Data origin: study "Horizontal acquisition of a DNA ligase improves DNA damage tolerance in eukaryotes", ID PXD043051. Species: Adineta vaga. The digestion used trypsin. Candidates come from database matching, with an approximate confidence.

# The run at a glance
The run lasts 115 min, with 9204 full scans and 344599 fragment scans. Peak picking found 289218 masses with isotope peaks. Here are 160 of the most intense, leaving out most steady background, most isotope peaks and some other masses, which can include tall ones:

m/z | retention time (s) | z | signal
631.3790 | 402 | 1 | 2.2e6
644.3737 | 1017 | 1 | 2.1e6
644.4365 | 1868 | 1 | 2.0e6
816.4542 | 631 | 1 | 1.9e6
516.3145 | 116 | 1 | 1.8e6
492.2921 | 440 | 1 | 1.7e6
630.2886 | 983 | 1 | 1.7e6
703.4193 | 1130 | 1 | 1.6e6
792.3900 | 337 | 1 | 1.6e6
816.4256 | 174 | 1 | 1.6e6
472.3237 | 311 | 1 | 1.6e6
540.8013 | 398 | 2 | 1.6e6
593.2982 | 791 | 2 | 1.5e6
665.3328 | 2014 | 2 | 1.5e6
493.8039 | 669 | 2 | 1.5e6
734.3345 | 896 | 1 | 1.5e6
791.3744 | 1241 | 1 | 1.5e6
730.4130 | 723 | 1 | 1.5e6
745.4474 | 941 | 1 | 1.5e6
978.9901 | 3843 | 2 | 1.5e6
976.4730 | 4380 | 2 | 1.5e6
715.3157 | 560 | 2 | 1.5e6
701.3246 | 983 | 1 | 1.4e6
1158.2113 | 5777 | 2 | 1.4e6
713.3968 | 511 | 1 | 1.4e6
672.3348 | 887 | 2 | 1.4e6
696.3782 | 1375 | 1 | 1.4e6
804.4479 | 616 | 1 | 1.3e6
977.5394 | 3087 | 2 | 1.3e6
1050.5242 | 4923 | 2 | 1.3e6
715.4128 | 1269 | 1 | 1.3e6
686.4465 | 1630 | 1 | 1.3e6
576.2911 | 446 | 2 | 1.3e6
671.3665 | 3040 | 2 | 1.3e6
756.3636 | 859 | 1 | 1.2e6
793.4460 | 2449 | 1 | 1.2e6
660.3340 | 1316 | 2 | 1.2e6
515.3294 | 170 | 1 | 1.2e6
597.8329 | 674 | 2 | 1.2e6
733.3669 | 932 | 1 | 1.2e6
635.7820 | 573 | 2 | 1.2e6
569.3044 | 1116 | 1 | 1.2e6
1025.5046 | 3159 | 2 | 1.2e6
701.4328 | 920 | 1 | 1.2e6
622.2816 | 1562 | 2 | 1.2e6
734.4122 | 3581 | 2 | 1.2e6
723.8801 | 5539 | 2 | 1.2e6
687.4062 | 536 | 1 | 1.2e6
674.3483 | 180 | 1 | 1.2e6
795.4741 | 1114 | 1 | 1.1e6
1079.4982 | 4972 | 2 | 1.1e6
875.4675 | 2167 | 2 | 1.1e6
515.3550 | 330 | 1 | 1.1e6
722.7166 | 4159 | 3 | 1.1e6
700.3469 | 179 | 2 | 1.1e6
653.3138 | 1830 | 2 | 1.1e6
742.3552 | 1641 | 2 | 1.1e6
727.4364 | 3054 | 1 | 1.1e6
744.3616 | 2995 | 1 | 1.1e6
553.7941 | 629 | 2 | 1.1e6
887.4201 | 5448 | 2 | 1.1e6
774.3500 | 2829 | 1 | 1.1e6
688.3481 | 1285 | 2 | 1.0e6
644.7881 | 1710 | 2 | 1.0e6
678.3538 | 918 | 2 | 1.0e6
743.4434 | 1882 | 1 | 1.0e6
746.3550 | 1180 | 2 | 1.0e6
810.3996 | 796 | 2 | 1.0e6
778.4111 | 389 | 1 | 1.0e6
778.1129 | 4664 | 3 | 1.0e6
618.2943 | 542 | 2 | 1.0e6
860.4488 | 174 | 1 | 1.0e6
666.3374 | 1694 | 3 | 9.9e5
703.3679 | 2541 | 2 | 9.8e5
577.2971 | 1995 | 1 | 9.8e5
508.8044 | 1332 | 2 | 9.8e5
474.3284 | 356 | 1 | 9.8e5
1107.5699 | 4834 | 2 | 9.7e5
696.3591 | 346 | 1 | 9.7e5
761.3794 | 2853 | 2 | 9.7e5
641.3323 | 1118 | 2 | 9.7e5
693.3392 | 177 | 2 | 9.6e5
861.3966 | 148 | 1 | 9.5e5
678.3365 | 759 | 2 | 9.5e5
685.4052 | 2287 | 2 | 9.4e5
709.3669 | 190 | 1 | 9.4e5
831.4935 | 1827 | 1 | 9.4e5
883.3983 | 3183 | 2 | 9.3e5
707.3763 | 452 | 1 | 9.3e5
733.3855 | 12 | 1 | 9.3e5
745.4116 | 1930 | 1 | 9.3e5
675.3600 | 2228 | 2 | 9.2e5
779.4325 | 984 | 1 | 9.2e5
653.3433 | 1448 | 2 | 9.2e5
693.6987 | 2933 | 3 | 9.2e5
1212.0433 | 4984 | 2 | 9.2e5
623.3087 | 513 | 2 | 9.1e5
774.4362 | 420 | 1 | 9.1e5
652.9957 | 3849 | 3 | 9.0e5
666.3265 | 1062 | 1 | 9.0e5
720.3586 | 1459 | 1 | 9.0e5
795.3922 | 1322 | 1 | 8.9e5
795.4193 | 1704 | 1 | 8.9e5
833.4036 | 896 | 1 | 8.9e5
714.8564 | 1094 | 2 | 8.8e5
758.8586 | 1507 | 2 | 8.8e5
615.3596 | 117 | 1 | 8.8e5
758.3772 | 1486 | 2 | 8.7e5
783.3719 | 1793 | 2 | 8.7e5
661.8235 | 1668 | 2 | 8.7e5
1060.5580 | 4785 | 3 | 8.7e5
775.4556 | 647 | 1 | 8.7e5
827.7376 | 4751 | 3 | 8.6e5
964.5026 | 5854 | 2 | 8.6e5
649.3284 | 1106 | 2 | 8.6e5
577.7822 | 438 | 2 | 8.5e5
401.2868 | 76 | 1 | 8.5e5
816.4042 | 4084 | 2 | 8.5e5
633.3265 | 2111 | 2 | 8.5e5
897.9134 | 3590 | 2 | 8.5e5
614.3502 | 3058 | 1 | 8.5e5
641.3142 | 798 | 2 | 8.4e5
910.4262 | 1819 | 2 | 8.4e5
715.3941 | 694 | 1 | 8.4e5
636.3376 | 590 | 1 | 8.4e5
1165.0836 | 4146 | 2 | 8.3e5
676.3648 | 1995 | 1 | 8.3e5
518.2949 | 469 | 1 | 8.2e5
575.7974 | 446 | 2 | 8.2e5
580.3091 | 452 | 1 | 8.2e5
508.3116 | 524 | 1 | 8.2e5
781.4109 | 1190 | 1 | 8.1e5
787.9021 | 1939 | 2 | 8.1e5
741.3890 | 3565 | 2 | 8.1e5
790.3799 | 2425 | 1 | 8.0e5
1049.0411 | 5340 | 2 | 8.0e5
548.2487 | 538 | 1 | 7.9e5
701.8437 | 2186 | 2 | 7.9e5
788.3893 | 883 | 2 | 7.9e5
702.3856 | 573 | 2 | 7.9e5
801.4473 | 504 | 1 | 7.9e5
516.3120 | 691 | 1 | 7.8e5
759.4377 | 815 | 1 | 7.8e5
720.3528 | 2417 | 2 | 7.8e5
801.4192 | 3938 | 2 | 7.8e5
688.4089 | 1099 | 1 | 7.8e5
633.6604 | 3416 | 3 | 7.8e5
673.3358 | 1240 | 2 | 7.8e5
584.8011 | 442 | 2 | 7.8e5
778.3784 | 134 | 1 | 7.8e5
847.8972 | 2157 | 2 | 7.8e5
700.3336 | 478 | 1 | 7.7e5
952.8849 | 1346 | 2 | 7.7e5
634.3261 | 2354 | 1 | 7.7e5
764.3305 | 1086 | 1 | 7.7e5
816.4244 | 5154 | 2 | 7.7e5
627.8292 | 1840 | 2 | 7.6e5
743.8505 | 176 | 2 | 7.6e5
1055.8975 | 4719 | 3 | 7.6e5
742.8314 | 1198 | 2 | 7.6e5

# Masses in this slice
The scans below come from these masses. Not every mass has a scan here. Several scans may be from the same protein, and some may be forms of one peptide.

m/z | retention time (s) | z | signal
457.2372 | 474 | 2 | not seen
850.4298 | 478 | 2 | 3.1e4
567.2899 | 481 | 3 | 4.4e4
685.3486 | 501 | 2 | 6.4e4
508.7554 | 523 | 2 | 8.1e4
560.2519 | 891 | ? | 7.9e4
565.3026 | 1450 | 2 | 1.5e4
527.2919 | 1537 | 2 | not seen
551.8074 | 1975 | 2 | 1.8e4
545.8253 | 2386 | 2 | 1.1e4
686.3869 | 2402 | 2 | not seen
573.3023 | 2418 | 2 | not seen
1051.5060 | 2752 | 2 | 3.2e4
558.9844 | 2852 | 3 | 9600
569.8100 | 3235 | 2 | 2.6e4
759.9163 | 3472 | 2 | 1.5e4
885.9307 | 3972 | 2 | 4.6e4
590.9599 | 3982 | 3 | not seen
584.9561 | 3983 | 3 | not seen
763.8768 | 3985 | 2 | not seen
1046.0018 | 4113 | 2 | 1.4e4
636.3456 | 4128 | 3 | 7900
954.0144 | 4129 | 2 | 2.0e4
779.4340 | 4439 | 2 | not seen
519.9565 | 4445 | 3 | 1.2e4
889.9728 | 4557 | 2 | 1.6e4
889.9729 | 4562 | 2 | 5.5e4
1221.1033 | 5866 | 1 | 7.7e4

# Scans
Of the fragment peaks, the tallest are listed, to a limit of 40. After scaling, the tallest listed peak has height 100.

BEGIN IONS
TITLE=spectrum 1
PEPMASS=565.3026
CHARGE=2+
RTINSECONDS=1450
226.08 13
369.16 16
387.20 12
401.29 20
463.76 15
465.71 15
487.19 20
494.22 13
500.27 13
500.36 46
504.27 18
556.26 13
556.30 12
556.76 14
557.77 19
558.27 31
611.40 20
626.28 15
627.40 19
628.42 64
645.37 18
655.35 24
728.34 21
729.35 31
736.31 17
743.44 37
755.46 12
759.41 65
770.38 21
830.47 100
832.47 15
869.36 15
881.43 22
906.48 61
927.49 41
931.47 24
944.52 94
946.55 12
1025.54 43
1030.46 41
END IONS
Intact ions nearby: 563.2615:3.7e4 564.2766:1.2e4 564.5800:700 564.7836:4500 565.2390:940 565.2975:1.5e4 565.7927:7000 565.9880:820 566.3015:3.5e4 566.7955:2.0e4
Candidate peptides: {"NANSDQVLLR": 0.99}
Protein: K Homology domain-containing protein (EDS130_LOCUS2553, A0A813PVJ5, Adineta ricciae)
Fragment assignments: y7+ (830.47), y8+ (944.52), y5+ (628.42), y4+ (500.36), y8-NH3+ (927.49), y6+ (743.44), y3+ (401.29), y5-NH3+ (611.40), y8-H2O++ (463.76), precursor-H2O++ (556.30)

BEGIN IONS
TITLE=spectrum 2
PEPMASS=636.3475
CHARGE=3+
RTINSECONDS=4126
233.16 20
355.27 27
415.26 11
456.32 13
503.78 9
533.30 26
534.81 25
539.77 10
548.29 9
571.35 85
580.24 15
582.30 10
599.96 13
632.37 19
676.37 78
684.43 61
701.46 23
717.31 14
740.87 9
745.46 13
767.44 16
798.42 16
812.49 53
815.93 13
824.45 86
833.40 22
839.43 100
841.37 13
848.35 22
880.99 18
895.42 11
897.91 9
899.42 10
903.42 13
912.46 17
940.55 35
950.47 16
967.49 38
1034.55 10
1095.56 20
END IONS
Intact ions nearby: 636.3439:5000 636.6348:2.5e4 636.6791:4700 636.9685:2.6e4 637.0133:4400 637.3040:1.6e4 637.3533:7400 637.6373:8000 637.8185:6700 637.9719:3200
Candidate peptides: {"KLLTDLQQQYGDMLIK": 0.99}
Protein: K Homology domain-containing protein (EDS130_LOCUS2553, A0A813PVJ5, Adineta ricciae)
Fragment assignments: y7+ (839.43), b5+ (571.35), y6+ (676.37), b6+ (684.43), b7+ (812.49), y8+ (967.49), b8+ (940.55), b3+ (355.27), b9++ (534.81), y9+ (1095.56), y8-NH3+ (950.47), b4+ (456.32), y9-NH3++ (539.77)

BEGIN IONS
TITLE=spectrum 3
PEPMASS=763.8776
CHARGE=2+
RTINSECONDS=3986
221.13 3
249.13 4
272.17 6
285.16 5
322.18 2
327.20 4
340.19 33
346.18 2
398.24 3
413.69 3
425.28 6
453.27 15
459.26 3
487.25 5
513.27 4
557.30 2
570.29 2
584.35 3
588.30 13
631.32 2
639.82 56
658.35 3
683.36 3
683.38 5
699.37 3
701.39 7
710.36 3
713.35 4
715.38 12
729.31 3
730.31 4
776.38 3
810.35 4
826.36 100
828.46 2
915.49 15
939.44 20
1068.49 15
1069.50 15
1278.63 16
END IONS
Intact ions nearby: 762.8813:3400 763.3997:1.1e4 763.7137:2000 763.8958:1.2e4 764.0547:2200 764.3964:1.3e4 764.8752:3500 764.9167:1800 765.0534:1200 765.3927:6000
Candidate peptides: {"TFPLEIPC[Carbamidomethyl]EQHR": 0.99}
Protein: K Homology domain-containing protein (EDS130_LOCUS2553, A0A813PVJ5, Adineta ricciae)
Fragment assignments: y6+ (826.36), y10++ (639.82), int. PLE (340.19), y7+ (939.44), y10+ (1278.63), b9-H2O+ (1069.50), y8+ (1068.49), int. PLEI (453.27), b5+ (588.30), b6+ (701.39), b6-H2O+ (683.38), y11++ (713.35), b2+ (249.13), b4+ (459.26), y6++ (413.69), a2+ (221.13), y5+ (729.31), b3+ (346.18), int. PLE-H2O (322.18), b5-H2O+ (570.29)

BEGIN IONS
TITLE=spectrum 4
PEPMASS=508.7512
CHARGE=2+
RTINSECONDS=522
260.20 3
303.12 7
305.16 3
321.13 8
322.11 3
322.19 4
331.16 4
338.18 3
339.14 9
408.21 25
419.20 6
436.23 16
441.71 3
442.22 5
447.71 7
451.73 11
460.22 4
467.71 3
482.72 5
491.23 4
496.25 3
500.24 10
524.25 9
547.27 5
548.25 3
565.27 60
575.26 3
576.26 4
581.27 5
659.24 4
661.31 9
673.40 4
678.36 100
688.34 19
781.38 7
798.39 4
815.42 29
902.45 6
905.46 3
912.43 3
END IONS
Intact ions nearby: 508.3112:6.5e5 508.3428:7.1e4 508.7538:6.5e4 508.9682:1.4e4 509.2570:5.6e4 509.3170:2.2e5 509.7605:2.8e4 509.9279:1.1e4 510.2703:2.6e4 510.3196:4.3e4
Candidate peptides: {"NSHLENFR": 0.99}
Protein: K Homology domain-containing protein (EDS130_LOCUS2553, A0A813PVJ5, Adineta ricciae)
Fragment assignments: y5+ (678.36), y4+ (565.27), y6+ (815.42), y6++ (408.21), y3+ (436.23), y7++ (451.73), precursor-NH3++ (500.24), b3+ (339.14), b3-H2O+ (321.13), y7+ (902.45), y3-NH3+ (419.20), b5+ (581.27), y4-H2O+ (547.27), y6-NH3+ (798.39), y2+ (322.19), b3-NH3+ (322.11), y2-NH3+ (305.16), y4-NH3+ (548.25), int. SHL (338.18)

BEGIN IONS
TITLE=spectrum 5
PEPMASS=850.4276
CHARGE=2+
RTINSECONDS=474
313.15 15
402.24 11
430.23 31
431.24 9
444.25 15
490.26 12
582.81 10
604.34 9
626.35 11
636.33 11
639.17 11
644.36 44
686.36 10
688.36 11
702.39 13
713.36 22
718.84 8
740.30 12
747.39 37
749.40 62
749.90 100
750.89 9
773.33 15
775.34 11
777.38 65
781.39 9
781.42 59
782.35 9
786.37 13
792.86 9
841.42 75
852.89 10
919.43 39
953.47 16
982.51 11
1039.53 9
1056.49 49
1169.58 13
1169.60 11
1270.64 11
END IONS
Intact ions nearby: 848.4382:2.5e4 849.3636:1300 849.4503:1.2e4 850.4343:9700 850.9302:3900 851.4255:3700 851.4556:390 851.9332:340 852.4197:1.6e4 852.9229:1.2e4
Candidate peptides: unassigned

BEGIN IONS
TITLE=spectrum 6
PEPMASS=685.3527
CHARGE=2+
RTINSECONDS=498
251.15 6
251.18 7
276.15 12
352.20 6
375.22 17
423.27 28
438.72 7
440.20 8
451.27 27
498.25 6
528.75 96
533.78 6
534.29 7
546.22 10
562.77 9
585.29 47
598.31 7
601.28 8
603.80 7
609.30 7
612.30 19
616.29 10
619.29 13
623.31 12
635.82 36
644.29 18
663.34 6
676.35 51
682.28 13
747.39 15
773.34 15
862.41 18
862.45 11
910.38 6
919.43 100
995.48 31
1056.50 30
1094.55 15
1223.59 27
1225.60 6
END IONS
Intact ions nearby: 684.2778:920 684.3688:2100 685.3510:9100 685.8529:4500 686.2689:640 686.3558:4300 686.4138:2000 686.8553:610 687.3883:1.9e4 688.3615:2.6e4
Candidate peptides: none found

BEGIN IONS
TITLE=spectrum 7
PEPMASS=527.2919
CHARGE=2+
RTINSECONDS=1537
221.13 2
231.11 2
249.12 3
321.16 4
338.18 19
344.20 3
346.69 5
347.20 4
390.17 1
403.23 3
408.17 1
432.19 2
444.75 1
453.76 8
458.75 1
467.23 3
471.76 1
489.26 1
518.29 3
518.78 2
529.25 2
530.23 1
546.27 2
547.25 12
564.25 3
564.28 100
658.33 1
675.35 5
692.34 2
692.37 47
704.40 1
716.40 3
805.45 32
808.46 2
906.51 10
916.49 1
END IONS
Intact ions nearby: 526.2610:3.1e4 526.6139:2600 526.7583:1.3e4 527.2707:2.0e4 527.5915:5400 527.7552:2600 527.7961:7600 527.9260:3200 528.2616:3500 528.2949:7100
Candidate peptides: {"FTIKPEYR": 0.99}
Protein: K Homology domain-containing protein (EDS130_LOCUS2553, A0A813PVJ5, Adineta ricciae)
Fragment assignments: y4+ (564.28), y5+ (692.37), y6+ (805.45), y2+ (338.18), y4-NH3+ (547.25), y7+ (906.51), y7++ (453.76), y5++ (346.69), y5-NH3+ (675.35), y2-NH3+ (321.16), b2+ (249.12), y3+ (467.23), precursor-H2O++ (518.29), b6+ (716.40), y6++ (403.23), b3-H2O+ (344.20), b2-H2O+ (231.11), y4-H2O+ (546.27), a2+ (221.13), int. PEY (390.17), y7-H2O++ (444.75)

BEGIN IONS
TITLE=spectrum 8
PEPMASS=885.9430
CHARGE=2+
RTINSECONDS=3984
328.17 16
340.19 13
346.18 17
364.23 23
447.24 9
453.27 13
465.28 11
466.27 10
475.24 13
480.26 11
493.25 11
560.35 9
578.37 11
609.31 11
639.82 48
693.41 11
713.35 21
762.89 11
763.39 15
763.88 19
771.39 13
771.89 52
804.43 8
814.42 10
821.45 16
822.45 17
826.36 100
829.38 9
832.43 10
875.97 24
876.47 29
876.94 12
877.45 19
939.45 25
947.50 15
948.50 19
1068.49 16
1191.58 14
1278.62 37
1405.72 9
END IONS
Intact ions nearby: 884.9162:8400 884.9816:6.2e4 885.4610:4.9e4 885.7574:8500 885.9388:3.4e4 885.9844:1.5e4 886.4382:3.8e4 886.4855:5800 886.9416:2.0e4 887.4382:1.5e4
Relative to scan 3, this peptide measures about 244.13 Da heavier. Shared peaks include that scan's y6+, y7+, y8+, y10+, y10++ and y11++. Shifted by that mass: that scan's b2+ to 493.25 (b4+ here), b5+ to 832.43 (b7+ here).
Candidate peptides: {"IMTFPLEIPC[Carbamidomethyl]EQHR": 0.99}
Protein: K Homology domain-containing protein (EDS130_LOCUS2553, A0A813PVJ5, Adineta ricciae)
Fragment assignments: y6+ (826.36), y10++ (639.82), y10+ (1278.62), y7+ (939.45), y11++ (713.35), y12++ (763.88), b3+ (346.18), y8+ (1068.49), b3-H2O+ (328.17), int. PLE (340.19), int. PLEI (453.27), b4-H2O+ (475.24), precursor-H2O++ (876.94), b4+ (493.25), b7+ (832.43), b7-H2O+ (814.42), a7+ (804.43)
Likely interfering peptide: LLHTLNEPQIEWFK (2+, m/z 884.48): b3+ (364.23), b4+ (465.28), y3+ (480.26), b5+ (578.37), y4+ (609.31), b7+ (821.45), y7+ (947.50)

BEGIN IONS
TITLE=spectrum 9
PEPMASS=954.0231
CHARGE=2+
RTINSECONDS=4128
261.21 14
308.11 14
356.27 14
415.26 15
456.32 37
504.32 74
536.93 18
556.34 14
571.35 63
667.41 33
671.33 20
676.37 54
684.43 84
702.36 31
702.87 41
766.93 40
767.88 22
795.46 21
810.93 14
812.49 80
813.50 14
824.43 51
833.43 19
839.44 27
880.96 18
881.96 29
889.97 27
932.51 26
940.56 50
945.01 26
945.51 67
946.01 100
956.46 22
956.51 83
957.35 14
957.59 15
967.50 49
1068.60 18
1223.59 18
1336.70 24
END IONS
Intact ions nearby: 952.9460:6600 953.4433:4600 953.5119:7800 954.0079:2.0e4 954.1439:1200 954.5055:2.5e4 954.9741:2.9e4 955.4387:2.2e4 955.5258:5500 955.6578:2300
The same neutral mass as scan 2, in a different charge state and at about the same time. Shared peaks include scan 2's b4+, b5+, b6+, b7+, b8+, y6+, y7+ and y8+.
Candidate peptides: {"KLLTDLQQQYGDMLIK": 0.99}
Protein: K Homology domain-containing protein (EDS130_LOCUS2553, A0A813PVJ5, Adineta ricciae)
Fragment assignments: precursor-NH3++ 13C (946.01), b6+ (684.43), b7+ (812.49), y4+ (504.32), precursor-NH3++ (945.51), b5+ (571.35), y6+ (676.37), b14++ (824.43), b8+ (940.56), y8+ (967.50), b12++ 13C (702.87), b4+ (456.32), b6-NH3+ (667.41), b12++ (702.36), y15++ (889.97), y7+ (839.44), precursor-H2O++ (945.01), y11+ (1336.70), b13++ (767.88), b7-NH3+ (795.46), y14++ (833.43), b15++ (880.96), b9+ (1068.60), y10+ (1223.59)

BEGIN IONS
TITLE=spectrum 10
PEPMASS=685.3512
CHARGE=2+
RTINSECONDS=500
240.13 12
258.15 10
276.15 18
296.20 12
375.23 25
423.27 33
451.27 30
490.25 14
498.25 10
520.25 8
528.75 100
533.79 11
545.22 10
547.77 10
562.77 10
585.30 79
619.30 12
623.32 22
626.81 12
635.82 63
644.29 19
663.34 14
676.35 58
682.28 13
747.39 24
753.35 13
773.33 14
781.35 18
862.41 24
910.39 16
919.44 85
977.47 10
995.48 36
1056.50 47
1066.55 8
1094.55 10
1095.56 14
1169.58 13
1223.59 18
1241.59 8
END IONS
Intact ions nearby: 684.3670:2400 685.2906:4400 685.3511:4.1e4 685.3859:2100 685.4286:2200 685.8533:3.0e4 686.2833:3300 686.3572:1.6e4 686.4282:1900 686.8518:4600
Candidate peptides: no reliable match

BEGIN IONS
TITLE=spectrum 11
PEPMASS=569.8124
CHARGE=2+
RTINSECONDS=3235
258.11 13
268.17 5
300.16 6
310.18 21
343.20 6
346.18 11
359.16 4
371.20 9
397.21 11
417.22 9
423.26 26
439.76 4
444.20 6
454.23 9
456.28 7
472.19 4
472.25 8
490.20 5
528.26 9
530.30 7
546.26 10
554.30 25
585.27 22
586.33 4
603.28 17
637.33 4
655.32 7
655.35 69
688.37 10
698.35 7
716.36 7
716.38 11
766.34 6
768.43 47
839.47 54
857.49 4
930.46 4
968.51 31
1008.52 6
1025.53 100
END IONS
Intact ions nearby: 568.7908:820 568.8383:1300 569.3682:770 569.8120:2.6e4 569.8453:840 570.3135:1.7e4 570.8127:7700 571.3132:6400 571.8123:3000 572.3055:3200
Candidate peptides: {"IGEAITMIYK": 0.99}
Protein: K Homology domain-containing protein (EDS130_LOCUS2553, A0A813PVJ5, Adineta ricciae)
Fragment assignments: y9+ (1025.53), y5+ (655.35), y7+ (839.47), y6+ (768.43), y8+ (968.51), y3+ (423.26), y4+ (554.30), y2+ (310.18), int. GEA (258.11), int. ITM (346.18), a7+ (688.37), b4+ (371.20), int. AITM (417.22), b7-H2O+ (698.35), b7+ (716.36), b3+ (300.16), y9-NH3+ (1008.52), y5-H2O+ (637.33)

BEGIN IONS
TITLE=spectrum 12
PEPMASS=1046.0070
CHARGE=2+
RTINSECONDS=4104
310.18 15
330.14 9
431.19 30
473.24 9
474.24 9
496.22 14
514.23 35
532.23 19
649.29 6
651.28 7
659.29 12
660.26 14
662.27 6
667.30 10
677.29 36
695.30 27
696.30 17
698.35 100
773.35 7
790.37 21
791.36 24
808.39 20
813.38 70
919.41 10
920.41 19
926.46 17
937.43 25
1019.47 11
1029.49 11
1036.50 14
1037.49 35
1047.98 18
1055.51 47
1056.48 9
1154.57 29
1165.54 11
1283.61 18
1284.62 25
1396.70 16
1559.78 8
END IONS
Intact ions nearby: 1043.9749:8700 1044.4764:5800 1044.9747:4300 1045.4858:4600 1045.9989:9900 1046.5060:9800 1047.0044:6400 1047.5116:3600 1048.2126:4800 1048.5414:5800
Candidate peptides: {"SKNTTYLEVEIDPQYYK": 0.90}
Protein: K Homology domain-containing protein (EDS130_LOCUS2553, A0A813PVJ5, Adineta ricciae)
Fragment assignments: y5+ (698.35), y6+ (813.38), y8+ (1055.51), y9+ (1154.57), y10+ 13C (1284.62), y10+ (1283.61), y7+ (926.46), y11+ (1396.70), y2+ (310.18), y3+ (473.24), y12+ (1559.78)

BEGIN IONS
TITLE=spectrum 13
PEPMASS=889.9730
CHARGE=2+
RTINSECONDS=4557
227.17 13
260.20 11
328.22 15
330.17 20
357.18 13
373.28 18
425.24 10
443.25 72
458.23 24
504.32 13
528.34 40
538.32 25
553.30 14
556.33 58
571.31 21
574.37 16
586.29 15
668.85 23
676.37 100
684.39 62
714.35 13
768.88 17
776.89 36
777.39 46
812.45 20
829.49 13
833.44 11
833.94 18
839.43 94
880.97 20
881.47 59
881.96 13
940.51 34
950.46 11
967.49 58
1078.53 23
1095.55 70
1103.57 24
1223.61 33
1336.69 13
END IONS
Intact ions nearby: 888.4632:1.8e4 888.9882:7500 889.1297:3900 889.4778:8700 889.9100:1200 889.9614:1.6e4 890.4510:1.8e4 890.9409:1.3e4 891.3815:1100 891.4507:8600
Against scan 2, the neutral mass is about 128.09 Da lighter. Recurring here: scan 2's y6+, y7+, y8+ and y9+. Moved by the same mass: scan 2's b4+ to 328.22 (b3+ here), b5+ to 443.25 (b4+ here), b6+ to 556.33 (b5+ here), b7+ to 684.39 (b6+ here), b8+ to 812.45 (b7+ here).
Candidate peptides: {"LLTDLQQQYGDMLIK": 0.99}
Protein: K Homology domain-containing protein (EDS130_LOCUS2553, A0A813PVJ5, Adineta ricciae)
Fragment assignments: y6+ (676.37), y7+ (839.43), b4+ (443.25), y9+ (1095.55), b6+ (684.39), precursor-NH3++ (881.47), y8+ (967.49), b5+ (556.33), y13++ 13C (777.39), a5+ (528.34), y13++ (776.89), b8+ (940.51), y10+ (1223.61), b5-H2O+ (538.32), b9+ (1103.57), int. TDLQ (458.23), y9-NH3+ (1078.53), y11++ (668.85), int. LTD (330.17), b7+ (812.45), precursor-H2O++ (880.97), y14++ 13C (833.94), y3+ (373.28), b3+ (328.22), b2+ (227.17), y11+ (1336.69), y4+ (504.32), int. DLQ (357.18), y2+ (260.20), y14++ (833.44), y8-NH3+ (950.46), b4-H2O+ (425.24)

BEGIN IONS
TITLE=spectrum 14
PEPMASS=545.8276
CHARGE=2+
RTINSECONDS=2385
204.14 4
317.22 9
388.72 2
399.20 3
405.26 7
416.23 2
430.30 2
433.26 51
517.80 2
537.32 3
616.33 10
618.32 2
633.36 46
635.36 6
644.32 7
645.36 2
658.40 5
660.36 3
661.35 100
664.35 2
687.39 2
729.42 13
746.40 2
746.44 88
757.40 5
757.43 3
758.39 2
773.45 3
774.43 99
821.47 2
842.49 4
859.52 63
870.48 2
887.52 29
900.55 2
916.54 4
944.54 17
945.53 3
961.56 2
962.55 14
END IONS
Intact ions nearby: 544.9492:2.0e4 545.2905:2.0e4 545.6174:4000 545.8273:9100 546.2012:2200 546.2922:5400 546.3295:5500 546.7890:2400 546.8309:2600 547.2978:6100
Candidate peptides: {"RLYPMLIGK": 0.95}
Protein: K Homology domain-containing protein (EDS130_LOCUS2553, A0A813PVJ5, Adineta ricciae)
Fragment assignments: b5+ (661.35), b6+ (774.43), a6+ (746.44), a7+ (859.52), b3+ (433.26), a5+ (633.36), b7+ (887.52), b8+ (944.54), y3+ (317.22), a3+ (405.26), b5-NH3+ (644.32), y6+ (658.40), b6-NH3+ (757.40), y2+ (204.14), a8+ (916.54), precursor-NH3++ (537.32), y4+ (430.30), y7+ (821.47), b3-NH3+ (416.23)

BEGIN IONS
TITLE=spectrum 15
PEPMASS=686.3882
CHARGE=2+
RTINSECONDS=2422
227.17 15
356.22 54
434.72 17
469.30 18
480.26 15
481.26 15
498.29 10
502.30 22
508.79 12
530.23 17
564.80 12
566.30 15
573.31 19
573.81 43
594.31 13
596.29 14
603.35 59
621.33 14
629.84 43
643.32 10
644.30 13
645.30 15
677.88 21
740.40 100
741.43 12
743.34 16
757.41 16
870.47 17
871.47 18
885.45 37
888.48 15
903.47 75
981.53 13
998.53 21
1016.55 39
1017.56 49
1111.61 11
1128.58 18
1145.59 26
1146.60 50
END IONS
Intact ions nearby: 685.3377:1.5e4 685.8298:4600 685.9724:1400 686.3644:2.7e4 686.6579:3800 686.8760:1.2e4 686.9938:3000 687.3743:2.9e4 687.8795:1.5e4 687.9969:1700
Candidate peptides: {"ILELYHTQLNK": 0.99}
Protein: K Homology domain-containing protein (EDS130_LOCUS2553, A0A813PVJ5, Adineta ricciae)
Fragment assignments: y6+ (740.40), y7+ (903.47), y5+ (603.35), b3+ (356.22), y8+ 13C (1017.56), y10++ (629.84), y8+ (1016.55), y7-H2O+ (885.45), y9+ (1145.59), y4+ (502.30), b8+ (998.53), precursor-NH3++ (677.88), y9++ (573.31), y9-NH3+ (1128.58), b4+ (469.30), b7+ 13C (871.47), b7+ (870.47), int. HTQL (480.26), b2+ (227.17), y10-NH3++ (621.33), y8++ (508.79), b9+ (1111.61)

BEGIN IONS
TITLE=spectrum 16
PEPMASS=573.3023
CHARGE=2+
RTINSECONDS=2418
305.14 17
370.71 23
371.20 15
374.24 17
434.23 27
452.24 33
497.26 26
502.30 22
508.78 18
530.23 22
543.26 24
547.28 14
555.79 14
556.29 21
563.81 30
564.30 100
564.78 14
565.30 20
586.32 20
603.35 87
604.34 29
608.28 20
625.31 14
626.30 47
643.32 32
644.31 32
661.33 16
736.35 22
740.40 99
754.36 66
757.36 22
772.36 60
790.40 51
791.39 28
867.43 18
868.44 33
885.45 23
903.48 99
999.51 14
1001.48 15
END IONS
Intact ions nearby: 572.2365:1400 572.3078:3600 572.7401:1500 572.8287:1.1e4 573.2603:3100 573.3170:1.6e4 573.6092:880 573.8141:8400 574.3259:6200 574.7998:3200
Compared with scan 15, the neutral mass is about 226.17 Da lighter. The peaks in common include that scan's y4+, y5+, y6+, y7+ and y8++. Shifted by that mass: that scan's b7+ to 644.31 (b5+ here), b8+ to 772.36 (b6+ here), b9+ to 885.45 (b7+ here).
Candidate peptides: {"ELYHTQLNK": 0.99}
Protein: K Homology domain-containing protein (EDS130_LOCUS2553, A0A813PVJ5, Adineta ricciae)
Fragment assignments: precursor-H2O++ (564.30), y6+ (740.40), y7+ (903.48), y5+ (603.35), b6-H2O+ (754.36), b6+ (772.36), b5-H2O+ (626.30), y7++ (452.24), b5+ (644.31), b7-H2O++ (434.23), b4+ (543.26), y6++ (370.71), b7+ (885.45), y4+ (502.30), int. YHTQ (530.23), y5-NH3+ (586.32), b7-H2O+ (867.43), y8++ (508.78), y3+ (374.24), b8+ (999.51), precursor-NH3++ (564.78)

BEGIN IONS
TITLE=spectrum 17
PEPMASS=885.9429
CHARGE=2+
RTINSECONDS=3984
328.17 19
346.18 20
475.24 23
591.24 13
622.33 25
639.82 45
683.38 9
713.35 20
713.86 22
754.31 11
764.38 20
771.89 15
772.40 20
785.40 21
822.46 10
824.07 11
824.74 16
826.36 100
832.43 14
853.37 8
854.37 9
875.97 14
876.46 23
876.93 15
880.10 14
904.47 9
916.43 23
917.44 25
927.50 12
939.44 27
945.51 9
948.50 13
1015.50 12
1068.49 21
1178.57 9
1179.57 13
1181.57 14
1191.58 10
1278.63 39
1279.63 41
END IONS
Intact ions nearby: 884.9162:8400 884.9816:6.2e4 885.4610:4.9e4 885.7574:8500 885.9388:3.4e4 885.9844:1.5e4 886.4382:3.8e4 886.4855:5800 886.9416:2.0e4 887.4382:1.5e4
The same precursor as scan 8 and at about the same time. Recurring here: that scan's b3+, b7+, y6+, y7+, y8+, y10+, y10++ and y11++.
Candidate peptides: {"IMTFPLEIPC[Carbamidomethyl]EQHR": 0.90}
Protein: K Homology domain-containing protein (EDS130_LOCUS2553, A0A813PVJ5, Adineta ricciae)
Fragment assignments: y6+ (826.36), y10++ (639.82), y10+ 13C (1279.63), y10+ (1278.63), y7+ (939.44), b4-H2O+ (475.24), y11++ 13C (713.86), y8+ (1068.49), y11++ (713.35), b3+ (346.18), b3-H2O+ (328.17), precursor-H2O++ (876.93), b7+ (832.43), y9+ (1181.57), b8-H2O+ (927.50), b8+ (945.51)
Likely interfering peptide: ADQFEYVMYGQVYR (2+, m/z 884.91): b5+ (591.24), y5+ (622.33), b6+ (754.31), y6+ (785.40), b7+ (853.37), y7+ (916.43), y8+ (1015.50), y9+ (1178.57)

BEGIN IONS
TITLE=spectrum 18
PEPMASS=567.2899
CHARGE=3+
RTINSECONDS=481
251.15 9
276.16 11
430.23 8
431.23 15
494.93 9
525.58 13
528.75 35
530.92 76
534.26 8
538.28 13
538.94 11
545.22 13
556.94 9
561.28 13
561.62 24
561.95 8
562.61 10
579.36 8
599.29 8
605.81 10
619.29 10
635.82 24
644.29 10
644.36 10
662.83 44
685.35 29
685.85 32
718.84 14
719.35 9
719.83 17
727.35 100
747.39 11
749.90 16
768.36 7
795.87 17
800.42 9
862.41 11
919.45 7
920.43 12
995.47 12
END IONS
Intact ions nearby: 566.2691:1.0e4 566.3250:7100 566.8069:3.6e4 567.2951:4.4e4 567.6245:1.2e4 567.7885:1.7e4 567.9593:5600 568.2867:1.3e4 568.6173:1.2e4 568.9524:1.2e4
Candidate peptides: no peptide assigned

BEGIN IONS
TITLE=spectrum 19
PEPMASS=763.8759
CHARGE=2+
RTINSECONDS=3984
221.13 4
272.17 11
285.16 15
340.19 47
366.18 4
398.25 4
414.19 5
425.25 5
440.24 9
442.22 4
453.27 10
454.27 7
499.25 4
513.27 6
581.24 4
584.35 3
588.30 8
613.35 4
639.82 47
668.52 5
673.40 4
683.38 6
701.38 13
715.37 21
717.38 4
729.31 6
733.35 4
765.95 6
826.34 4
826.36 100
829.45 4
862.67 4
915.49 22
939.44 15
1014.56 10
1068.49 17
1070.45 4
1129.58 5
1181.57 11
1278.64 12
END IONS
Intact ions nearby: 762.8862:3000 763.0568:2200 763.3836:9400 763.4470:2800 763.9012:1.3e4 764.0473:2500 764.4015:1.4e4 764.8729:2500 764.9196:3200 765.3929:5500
The same precursor as scan 3 and at about the same time. Recurring here: scan 3's b5+, b6+, y5+, y6+, y7+, y8+, y10+ and y10++.
Candidate peptides: {"TFPLEIPC[Carbamidomethyl]EQHR": 0.99}
Protein: K Homology domain-containing protein (EDS130_LOCUS2553, A0A813PVJ5, Adineta ricciae)
Fragment assignments: y6+ (826.36), int. PLE (340.19), y10++ (639.82), y8+ (1068.49), y7+ (939.44), b6+ (701.38), y10+ (1278.64), y9+ (1181.57), int. PLEI (453.27), y3+ (440.24), b5+ (588.30), b6-H2O+ (683.38), y5+ (729.31), a2+ (221.13)

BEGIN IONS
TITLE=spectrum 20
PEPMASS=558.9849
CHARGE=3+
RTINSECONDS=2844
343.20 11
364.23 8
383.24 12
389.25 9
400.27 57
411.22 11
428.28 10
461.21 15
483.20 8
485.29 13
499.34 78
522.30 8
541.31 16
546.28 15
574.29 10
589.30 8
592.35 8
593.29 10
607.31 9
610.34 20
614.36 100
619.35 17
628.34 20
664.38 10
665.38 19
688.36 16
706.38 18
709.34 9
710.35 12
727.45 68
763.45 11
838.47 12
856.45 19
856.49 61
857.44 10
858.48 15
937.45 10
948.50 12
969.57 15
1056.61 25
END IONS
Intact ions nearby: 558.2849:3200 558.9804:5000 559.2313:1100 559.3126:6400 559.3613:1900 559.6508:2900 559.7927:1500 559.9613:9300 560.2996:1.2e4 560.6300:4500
Candidate peptides: {"IKDLYSVEIDVPKR": 0.90}
Protein: K Homology domain-containing protein (EDS130_LOCUS2553, A0A813PVJ5, Adineta ricciae)
Fragment assignments: y5+ (614.36), y4+ (499.34), y6+ (727.45), y7+ (856.49), y3+ (400.27), b8+ (948.50), y7-H2O+ (838.47), y3-NH3+ (383.24), y6++ (364.23), b9-H2O++ (522.30)

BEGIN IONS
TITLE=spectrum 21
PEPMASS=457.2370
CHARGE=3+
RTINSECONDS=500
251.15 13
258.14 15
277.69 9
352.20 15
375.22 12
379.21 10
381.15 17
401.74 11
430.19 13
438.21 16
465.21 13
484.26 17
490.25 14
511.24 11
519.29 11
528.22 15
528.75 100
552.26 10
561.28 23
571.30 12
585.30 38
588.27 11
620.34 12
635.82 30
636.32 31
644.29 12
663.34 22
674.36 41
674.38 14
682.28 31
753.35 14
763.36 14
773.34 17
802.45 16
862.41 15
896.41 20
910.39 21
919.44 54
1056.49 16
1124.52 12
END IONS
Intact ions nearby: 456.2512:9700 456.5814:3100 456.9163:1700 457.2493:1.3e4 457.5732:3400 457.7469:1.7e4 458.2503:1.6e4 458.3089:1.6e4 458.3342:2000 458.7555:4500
Candidate peptides: none found

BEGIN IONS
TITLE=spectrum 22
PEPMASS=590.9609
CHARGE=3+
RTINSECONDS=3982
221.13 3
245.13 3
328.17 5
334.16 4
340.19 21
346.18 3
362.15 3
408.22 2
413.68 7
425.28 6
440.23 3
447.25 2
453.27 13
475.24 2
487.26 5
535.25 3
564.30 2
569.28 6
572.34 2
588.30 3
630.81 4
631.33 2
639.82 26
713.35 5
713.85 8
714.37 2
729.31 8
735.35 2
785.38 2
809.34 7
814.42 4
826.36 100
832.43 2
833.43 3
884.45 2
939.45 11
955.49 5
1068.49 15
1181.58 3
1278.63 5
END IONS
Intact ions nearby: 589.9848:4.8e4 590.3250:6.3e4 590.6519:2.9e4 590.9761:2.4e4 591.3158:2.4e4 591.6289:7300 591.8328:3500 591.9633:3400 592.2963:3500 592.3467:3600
Same neutral mass as scan 17, in a different charge state and at about the same time. The peaks in common include scan 17's b7+, y6+, y7+, y8+, y9+, y10+, y10++ and y11++.
Candidate peptides: {"IMTFPLEIPC[Carbamidomethyl]EQHR": 0.99}
Protein: K Homology domain-containing protein (EDS130_LOCUS2553, A0A813PVJ5, Adineta ricciae)
Fragment assignments: y6+ (826.36), y10++ (639.82), int. PLE (340.19), y8+ (1068.49), int. PLEI (453.27), y7+ (939.45), y5+ (729.31), y11++ 13C (713.85), y6++ (413.68), y6-NH3+ (809.34), y4+ (569.28), int. FPLE (487.26), b3-H2O+ (328.17), y10+ (1278.63), y11++ (713.35), b7-H2O+ (814.42), y10-H2O++ (630.81), b3+ (346.18), b2+ (245.13), y9+ (1181.58), y3+ (440.23), b7+ (832.43), b4-H2O+ (475.24)

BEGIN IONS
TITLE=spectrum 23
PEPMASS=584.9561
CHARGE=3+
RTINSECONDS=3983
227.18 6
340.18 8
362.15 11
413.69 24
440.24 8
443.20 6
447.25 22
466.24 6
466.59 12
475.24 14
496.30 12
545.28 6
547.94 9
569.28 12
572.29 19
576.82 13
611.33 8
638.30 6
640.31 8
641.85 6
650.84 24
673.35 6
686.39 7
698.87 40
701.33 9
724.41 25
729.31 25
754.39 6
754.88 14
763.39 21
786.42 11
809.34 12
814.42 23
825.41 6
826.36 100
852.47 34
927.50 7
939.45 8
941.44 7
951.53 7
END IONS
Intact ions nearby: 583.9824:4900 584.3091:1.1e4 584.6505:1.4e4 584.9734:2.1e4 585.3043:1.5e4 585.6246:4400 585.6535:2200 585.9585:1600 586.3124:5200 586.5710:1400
Compared with scan 22, this peptide measures about 18.01 Da lighter. Recurring here: scan 22's y3+, y4+, y5+, y6+, y6++ and y7+. Moved by the same mass: scan 22's b7+ to 814.42.
Candidate peptides: {"IMT[Dehydrated]FPLEIPC[Carbamidomethyl]EQHR": 0.55, "IMTFPLE[Dehydrated]IPC[Carbamidomethyl]EQHR": 0.30}
The fragments leave the site open.
Protein: K Homology domain-containing protein (EDS130_LOCUS2553, A0A813PVJ5, Adineta ricciae)
Fragment assignments for the leading candidate: y6+ (826.36), y5+ (729.31), y6++ (413.69), b7+ (814.42), a4+ (447.25), b5+ (572.29), b4+ (475.24), y6-NH3+ (809.34), y4+ (569.28), int. MT[Dehydrated]F (362.15), a7+ (786.42), y3+ (440.24), y7+ (939.45), int. PLE (340.18), b8+ (927.50)

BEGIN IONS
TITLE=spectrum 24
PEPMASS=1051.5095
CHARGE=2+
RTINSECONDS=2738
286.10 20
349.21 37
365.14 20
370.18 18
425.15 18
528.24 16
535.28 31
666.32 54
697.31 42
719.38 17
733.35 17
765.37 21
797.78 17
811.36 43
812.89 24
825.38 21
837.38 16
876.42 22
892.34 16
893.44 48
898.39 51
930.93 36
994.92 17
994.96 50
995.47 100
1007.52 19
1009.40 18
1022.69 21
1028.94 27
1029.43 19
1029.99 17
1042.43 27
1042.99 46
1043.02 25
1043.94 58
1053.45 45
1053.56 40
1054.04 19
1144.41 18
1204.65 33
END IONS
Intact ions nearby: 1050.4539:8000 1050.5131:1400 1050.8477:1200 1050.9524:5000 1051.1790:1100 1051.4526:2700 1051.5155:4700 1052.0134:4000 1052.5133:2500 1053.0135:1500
Candidate peptides: {"IPNQEDNSPTIQVM[Oxidation]GE[Methyl]TAK": 0.35}
Protein: K Homology domain-containing protein (EDS130_LOCUS2553, A0A813PVJ5, Adineta ricciae), if the peptide is right
Fragment assignments: y6+ (666.32), b8+ (898.39), y18++ (994.96), y8+ (893.44), precursor-NH3++ (1042.99), b7+ (811.36), b6+ (697.31), y11+ (1204.65), y8-NH3+ (876.42), y15++ (825.38)

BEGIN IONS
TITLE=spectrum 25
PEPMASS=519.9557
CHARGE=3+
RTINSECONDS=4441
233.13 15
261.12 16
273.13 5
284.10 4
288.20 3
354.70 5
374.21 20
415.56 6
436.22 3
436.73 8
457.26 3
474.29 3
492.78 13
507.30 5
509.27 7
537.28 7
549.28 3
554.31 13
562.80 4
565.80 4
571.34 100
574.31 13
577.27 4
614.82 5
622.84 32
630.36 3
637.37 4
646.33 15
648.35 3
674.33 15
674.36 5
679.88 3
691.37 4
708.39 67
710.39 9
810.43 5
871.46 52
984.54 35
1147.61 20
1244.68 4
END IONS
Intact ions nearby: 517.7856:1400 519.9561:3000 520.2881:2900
Candidate peptides: {"LSIPYLYHPWIR": 0.99}
Protein: K Homology domain-containing protein (EDS130_LOCUS2553, A0A813PVJ5, Adineta ricciae)
Fragment assignments: y4+ (571.34), y5+ (708.39), y6+ (871.46), y7+ (984.54), y9++ (622.84), int. IPY (374.21), y8+ (1147.61), int. PY (261.12), int. PY-CO (233.13), int. PYLYH (674.33), y7++ (492.78), y4-NH3+ (554.31), y8++ (574.31), y9+++ (415.56), y5++ (354.70), y9+ (1244.68), y5-NH3+ (691.37), y8-NH3++ (565.80), y3-NH3+ (457.26), y3+ (474.29), y2+ (288.20)

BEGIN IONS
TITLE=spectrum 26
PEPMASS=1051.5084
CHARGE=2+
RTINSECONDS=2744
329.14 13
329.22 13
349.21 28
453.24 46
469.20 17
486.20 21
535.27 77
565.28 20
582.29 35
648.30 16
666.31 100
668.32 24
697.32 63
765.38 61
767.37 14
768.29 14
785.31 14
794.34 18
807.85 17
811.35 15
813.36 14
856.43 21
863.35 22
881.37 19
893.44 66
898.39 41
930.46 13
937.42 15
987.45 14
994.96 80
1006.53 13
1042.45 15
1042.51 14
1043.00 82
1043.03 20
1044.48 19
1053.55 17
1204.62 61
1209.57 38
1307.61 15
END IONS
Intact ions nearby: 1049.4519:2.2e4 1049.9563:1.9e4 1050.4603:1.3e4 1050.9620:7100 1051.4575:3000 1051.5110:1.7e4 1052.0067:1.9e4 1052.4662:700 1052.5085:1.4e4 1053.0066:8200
Candidate peptides: {"IPNQEDNSPTIQVM[Oxidation]GE[Methyl]TAK": 0.80}
Protein: K Homology domain-containing protein (EDS130_LOCUS2553, A0A813PVJ5, Adineta ricciae), if the peptide is right
Fragment assignments: y6+ (666.31), precursor-NH3++ (1043.00), y18++ (994.96), y8+ (893.44), b6+ (697.32), y11+ (1204.62), y7+ (765.38), b4+ (453.24), b8+ (898.39), b11+ (1209.57), b5+ (582.29), b8-NH3+ (881.37), b7-NH3+ (794.34), int. PNQE (469.20), y6-H2O+ (648.30), b7+ (811.35), precursor-H2O++ (1042.51), y9+ (1006.53)

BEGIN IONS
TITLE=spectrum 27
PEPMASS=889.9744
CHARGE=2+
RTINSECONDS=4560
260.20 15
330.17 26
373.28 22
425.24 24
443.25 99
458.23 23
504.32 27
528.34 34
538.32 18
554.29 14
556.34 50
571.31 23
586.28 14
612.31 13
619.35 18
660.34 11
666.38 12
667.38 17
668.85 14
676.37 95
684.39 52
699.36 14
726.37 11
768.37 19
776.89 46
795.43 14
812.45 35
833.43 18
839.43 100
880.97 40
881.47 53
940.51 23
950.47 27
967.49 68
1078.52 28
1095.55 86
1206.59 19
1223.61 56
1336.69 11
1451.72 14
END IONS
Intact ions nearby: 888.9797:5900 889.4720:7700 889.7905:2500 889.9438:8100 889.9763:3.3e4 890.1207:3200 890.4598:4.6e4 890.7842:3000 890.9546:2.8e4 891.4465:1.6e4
The same precursor as scan 13 and at about the same time. Recurring here: scan 13's y7+, y8+, y9+, y10+, y11+, y11++, y13++ and y14++.
Candidate peptides: {"LLTDLQQQYGDMLIK": 0.99}
Protein: K Homology domain-containing protein (EDS130_LOCUS2553, A0A813PVJ5, Adineta ricciae)
Fragment assignments: y7+ (839.43), b4+ (443.25), y6+ (676.37), y9+ (1095.55), y8+ (967.49), y10+ (1223.61), precursor-NH3++ (881.47), b6+ (684.39), b5+ (556.34), y13++ (776.89), precursor-H2O++ (880.97), b7+ (812.45), a5+ (528.34), y9-NH3+ (1078.52), y4+ (504.32), y8-NH3+ (950.47), int. LTD (330.17), b4-H2O+ (425.24), int. TDLQ (458.23), b8+ (940.51), y3+ (373.28), y13-NH3++ (768.37), y10-NH3+ (1206.59), y14++ (833.43), y5+ (619.35), b5-H2O+ (538.32), y2+ (260.20), y12+ (1451.72), b7-NH3+ (795.43), y11++ (668.85), y10++ (612.31), b6-H2O+ (666.38), y11+ (1336.69), y11-NH3++ (660.34), y12++ (726.37)

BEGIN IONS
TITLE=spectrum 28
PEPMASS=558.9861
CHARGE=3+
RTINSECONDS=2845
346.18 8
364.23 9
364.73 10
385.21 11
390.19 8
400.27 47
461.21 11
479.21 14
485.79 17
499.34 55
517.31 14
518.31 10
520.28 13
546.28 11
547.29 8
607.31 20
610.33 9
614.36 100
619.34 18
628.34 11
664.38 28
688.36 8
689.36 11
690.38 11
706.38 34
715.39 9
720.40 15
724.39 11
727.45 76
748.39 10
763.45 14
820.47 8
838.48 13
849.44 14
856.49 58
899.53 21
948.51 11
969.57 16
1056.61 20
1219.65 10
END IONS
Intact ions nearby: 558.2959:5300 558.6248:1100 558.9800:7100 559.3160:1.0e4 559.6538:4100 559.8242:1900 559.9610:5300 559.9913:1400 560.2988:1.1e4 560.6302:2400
Same precursor as scan 20 and at about the same time. Shared peaks include scan 20's b8+, y3+, y4+, y5+, y6+, y6++ and y7+.
Candidate peptides: {"IKDLYSVEIDVPKR": 0.90}
Protein: K Homology domain-containing protein (EDS130_LOCUS2553, A0A813PVJ5, Adineta ricciae)
Fragment assignments: y5+ (614.36), y6+ (727.45), y7+ (856.49), y4+ (499.34), y3+ (400.27), b6+ (720.40), int. DLYS (479.21), y7-H2O+ (838.48), int. KDLY (520.28), b8+ (948.51), y6++ (364.23)

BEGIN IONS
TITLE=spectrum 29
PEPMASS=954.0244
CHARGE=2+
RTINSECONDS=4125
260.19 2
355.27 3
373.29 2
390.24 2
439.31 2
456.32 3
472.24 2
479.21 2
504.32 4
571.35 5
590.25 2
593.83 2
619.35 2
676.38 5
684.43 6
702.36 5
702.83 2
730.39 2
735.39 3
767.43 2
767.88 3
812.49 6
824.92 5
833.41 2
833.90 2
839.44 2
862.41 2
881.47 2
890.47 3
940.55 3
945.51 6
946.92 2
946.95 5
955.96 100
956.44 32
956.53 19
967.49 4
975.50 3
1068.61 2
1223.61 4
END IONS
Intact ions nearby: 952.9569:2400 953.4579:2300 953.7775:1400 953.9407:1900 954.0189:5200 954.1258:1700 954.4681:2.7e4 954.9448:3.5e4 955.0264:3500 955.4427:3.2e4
Same precursor as scan 9 and at about the same time. Shared peaks include that scan's b9+, b12++, b13++, y4+, y6+, y7+, y8+ and y10+.
Candidate peptides: {"KLLTDLQQQYGDMLIK": 0.99}
Protein: K Homology domain-containing protein (EDS130_LOCUS2553, A0A813PVJ5, Adineta ricciae)
Fragment assignments: precursor-NH3++ (945.51), b6+ (684.43), b7+ (812.49), b5+ (571.35), y6+ (676.38), y14-NH3++ (824.92), b12++ (702.36), y10+ (1223.61), y8+ (967.49), y4+ (504.32), b8+ (940.55), b4+ (456.32), b3+ (355.27), b13++ (767.88), y7+ (839.44), y15-NH3++ (881.47), y2+ (260.19), y5+ (619.35), b9+ (1068.61), y3+ (373.29)

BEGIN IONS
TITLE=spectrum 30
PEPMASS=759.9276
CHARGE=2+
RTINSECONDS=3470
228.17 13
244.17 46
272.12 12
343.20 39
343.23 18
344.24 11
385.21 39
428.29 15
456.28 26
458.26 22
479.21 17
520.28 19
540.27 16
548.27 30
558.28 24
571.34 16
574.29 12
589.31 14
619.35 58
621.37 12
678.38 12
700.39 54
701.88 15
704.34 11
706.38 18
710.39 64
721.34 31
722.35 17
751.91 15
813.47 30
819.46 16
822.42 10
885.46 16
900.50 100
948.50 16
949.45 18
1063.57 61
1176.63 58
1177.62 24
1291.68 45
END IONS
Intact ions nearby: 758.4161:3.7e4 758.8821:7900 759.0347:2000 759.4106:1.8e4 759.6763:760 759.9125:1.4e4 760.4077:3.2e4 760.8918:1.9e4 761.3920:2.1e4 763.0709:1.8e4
Compared with scan 20, this peptide measures about 156.09 Da lighter. Recurring here: that scan's b8+. Moved by the same mass: that scan's y5+ to 458.26 (y4+ here), y6+ to 571.34 (y5+ here), y7+ to 700.39 (y6+ here).
Candidate peptides: {"IKDLYSVEIDVPK": 0.90}
Protein: K Homology domain-containing protein (EDS130_LOCUS2553, A0A813PVJ5, Adineta ricciae)
Fragment assignments: b10+ (1176.63), y6+ (700.39), y2+ (244.17), y4+ (458.26), int. KDLY (520.28), y3+ (343.23), int. DLYS (479.21), b8+ (948.50), b7+ (819.46), y5+ (571.34)

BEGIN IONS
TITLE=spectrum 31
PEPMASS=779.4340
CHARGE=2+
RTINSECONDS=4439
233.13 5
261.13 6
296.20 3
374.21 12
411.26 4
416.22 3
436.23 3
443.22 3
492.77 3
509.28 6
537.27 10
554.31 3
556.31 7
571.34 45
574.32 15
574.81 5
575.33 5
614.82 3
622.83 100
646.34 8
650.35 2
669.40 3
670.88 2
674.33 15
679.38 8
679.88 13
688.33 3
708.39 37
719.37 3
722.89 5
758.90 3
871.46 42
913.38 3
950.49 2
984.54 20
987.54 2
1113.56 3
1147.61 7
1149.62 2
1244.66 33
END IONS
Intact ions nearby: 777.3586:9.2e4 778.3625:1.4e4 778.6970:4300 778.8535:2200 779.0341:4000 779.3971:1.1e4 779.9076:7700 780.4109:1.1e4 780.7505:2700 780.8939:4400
Same neutral mass as scan 25, at another charge and at about the same time. The peaks in common include scan 25's y4+, y5+, y6+, y7+, y7++, y8+, y9+ and y9++.
Candidate peptides: {"LSIPYLYHPWIR": 0.99}
Protein: K Homology domain-containing protein (EDS130_LOCUS2553, A0A813PVJ5, Adineta ricciae)
Fragment assignments: y9++ (622.83), y4+ (571.34), y6+ (871.46), y5+ (708.39), y9+ (1244.66), y7+ (984.54), b5+ (574.32), int. PYLYH (674.33), int. IPY (374.21), int. PYLY (537.27), y10++ (679.38), y8+ (1147.61), b5-H2O+ (556.31), int. PY (261.13), y11++ (722.89), int. PY-CO (233.13), b4+ (411.26), y4-NH3+ (554.31), b6-H2O+ (669.40), b3-H2O+ (296.20), y7++ (492.77), y6++ (436.23), b8+ (987.54)

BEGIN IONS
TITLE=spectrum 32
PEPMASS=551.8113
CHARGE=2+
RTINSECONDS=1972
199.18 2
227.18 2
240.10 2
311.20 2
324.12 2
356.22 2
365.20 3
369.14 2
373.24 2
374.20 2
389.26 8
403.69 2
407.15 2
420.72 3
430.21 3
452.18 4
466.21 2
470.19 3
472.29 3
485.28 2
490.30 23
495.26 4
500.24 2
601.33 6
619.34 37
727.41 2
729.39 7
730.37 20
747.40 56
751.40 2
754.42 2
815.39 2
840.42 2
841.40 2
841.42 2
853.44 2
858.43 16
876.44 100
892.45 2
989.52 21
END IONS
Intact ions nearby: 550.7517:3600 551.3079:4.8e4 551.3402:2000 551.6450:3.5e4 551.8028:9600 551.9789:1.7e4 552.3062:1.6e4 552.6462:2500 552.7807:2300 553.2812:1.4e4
Candidate peptides: {"LLEQETLTR": 0.99}
Protein: K Homology domain-containing protein (EDS130_LOCUS2553, A0A813PVJ5, Adineta ricciae)
Fragment assignments: y7+ (876.44), y6+ (747.40), y5+ (619.34), y4+ (490.30), y8+ (989.52), y6-NH3+ (730.37), y7-H2O+ (858.43), y3+ (389.26), y6-H2O+ (729.39), y5-H2O+ (601.33), y8++ (495.26), y6-H2O++ (365.20), y7-NH3++ (430.21), y4-H2O+ (472.29), a2+ (199.18), int. LEQE (500.24), b2+ (227.18), y6++ (374.20), b3+ (356.22)

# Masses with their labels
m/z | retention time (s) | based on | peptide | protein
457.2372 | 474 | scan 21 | not assigned | -
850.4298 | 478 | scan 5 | not assigned | -
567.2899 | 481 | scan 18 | not assigned | -
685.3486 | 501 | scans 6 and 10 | not assigned | -
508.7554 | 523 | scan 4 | NSHLENFR | K Homology domain-containing protein (A0A813PVJ5)
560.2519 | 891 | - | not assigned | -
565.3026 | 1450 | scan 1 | NANSDQVLLR | K Homology domain-containing protein (A0A813PVJ5)
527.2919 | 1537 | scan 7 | FTIKPEYR | K Homology domain-containing protein (A0A813PVJ5)
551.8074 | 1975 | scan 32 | LLEQETLTR | K Homology domain-containing protein (A0A813PVJ5)
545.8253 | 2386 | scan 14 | RLYPMLIGK | K Homology domain-containing protein (A0A813PVJ5)
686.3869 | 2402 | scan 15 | ILELYHTQLNK | K Homology domain-containing protein (A0A813PVJ5)
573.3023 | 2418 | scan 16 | ELYHTQLNK | K Homology domain-containing protein (A0A813PVJ5)
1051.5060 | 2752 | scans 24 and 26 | IPNQEDNSPTIQVM[Oxidation]GE[Methyl]TAK (uncertain) | K Homology domain-containing protein (A0A813PVJ5), if the peptide is right
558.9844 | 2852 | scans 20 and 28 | IKDLYSVEIDVPKR | K Homology domain-containing protein (A0A813PVJ5)
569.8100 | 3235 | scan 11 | IGEAITMIYK | K Homology domain-containing protein (A0A813PVJ5)
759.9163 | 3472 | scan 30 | IKDLYSVEIDVPK | K Homology domain-containing protein (A0A813PVJ5)
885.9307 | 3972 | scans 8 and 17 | IMTFPLEIPC[Carbamidomethyl]EQHR | K Homology domain-containing protein (A0A813PVJ5)
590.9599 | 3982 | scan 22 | IMTFPLEIPC[Carbamidomethyl]EQHR | K Homology domain-containing protein (A0A813PVJ5)
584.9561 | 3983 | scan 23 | IMT[Dehydrated]FPLEIPC[Carbamidomethyl]EQHR (site uncertain) | K Homology domain-containing protein (A0A813PVJ5)
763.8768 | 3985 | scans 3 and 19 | TFPLEIPC[Carbamidomethyl]EQHR | K Homology domain-containing protein (A0A813PVJ5)
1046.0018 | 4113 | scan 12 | SKNTTYLEVEIDPQYYK | K Homology domain-containing protein (A0A813PVJ5)
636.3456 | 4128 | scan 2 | KLLTDLQQQYGDMLIK | K Homology domain-containing protein (A0A813PVJ5)
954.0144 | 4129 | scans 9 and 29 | KLLTDLQQQYGDMLIK | K Homology domain-containing protein (A0A813PVJ5)
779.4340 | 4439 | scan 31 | LSIPYLYHPWIR | K Homology domain-containing protein (A0A813PVJ5)
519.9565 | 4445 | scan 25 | LSIPYLYHPWIR | K Homology domain-containing protein (A0A813PVJ5)
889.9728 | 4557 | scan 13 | LLTDLQQQYGDMLIK | K Homology domain-containing protein (A0A813PVJ5)
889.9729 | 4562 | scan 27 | LLTDLQQQYGDMLIK | K Homology domain-containing protein (A0A813PVJ5)
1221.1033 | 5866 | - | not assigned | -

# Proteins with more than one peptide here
- Scans 1, 2, 3, 4, 7, 8, 9, 11, 12, 13, 14, 15, 16, 17, 19, 20, 22, 23, 25, 27, 28, 29, 30, 31 and 32: 16 peptides of K Homology domain-containing protein (EDS130_LOCUS2553, A0A813PVJ5, Adineta ricciae). These scans cover residues 222-230, 259-269, 274-285, 339-352, 394-403, 428-435, 475-491, 615-636, 718-733, 738-747 and 942-949 of its 1258 residues. Scans 24 and 26 may belong here too.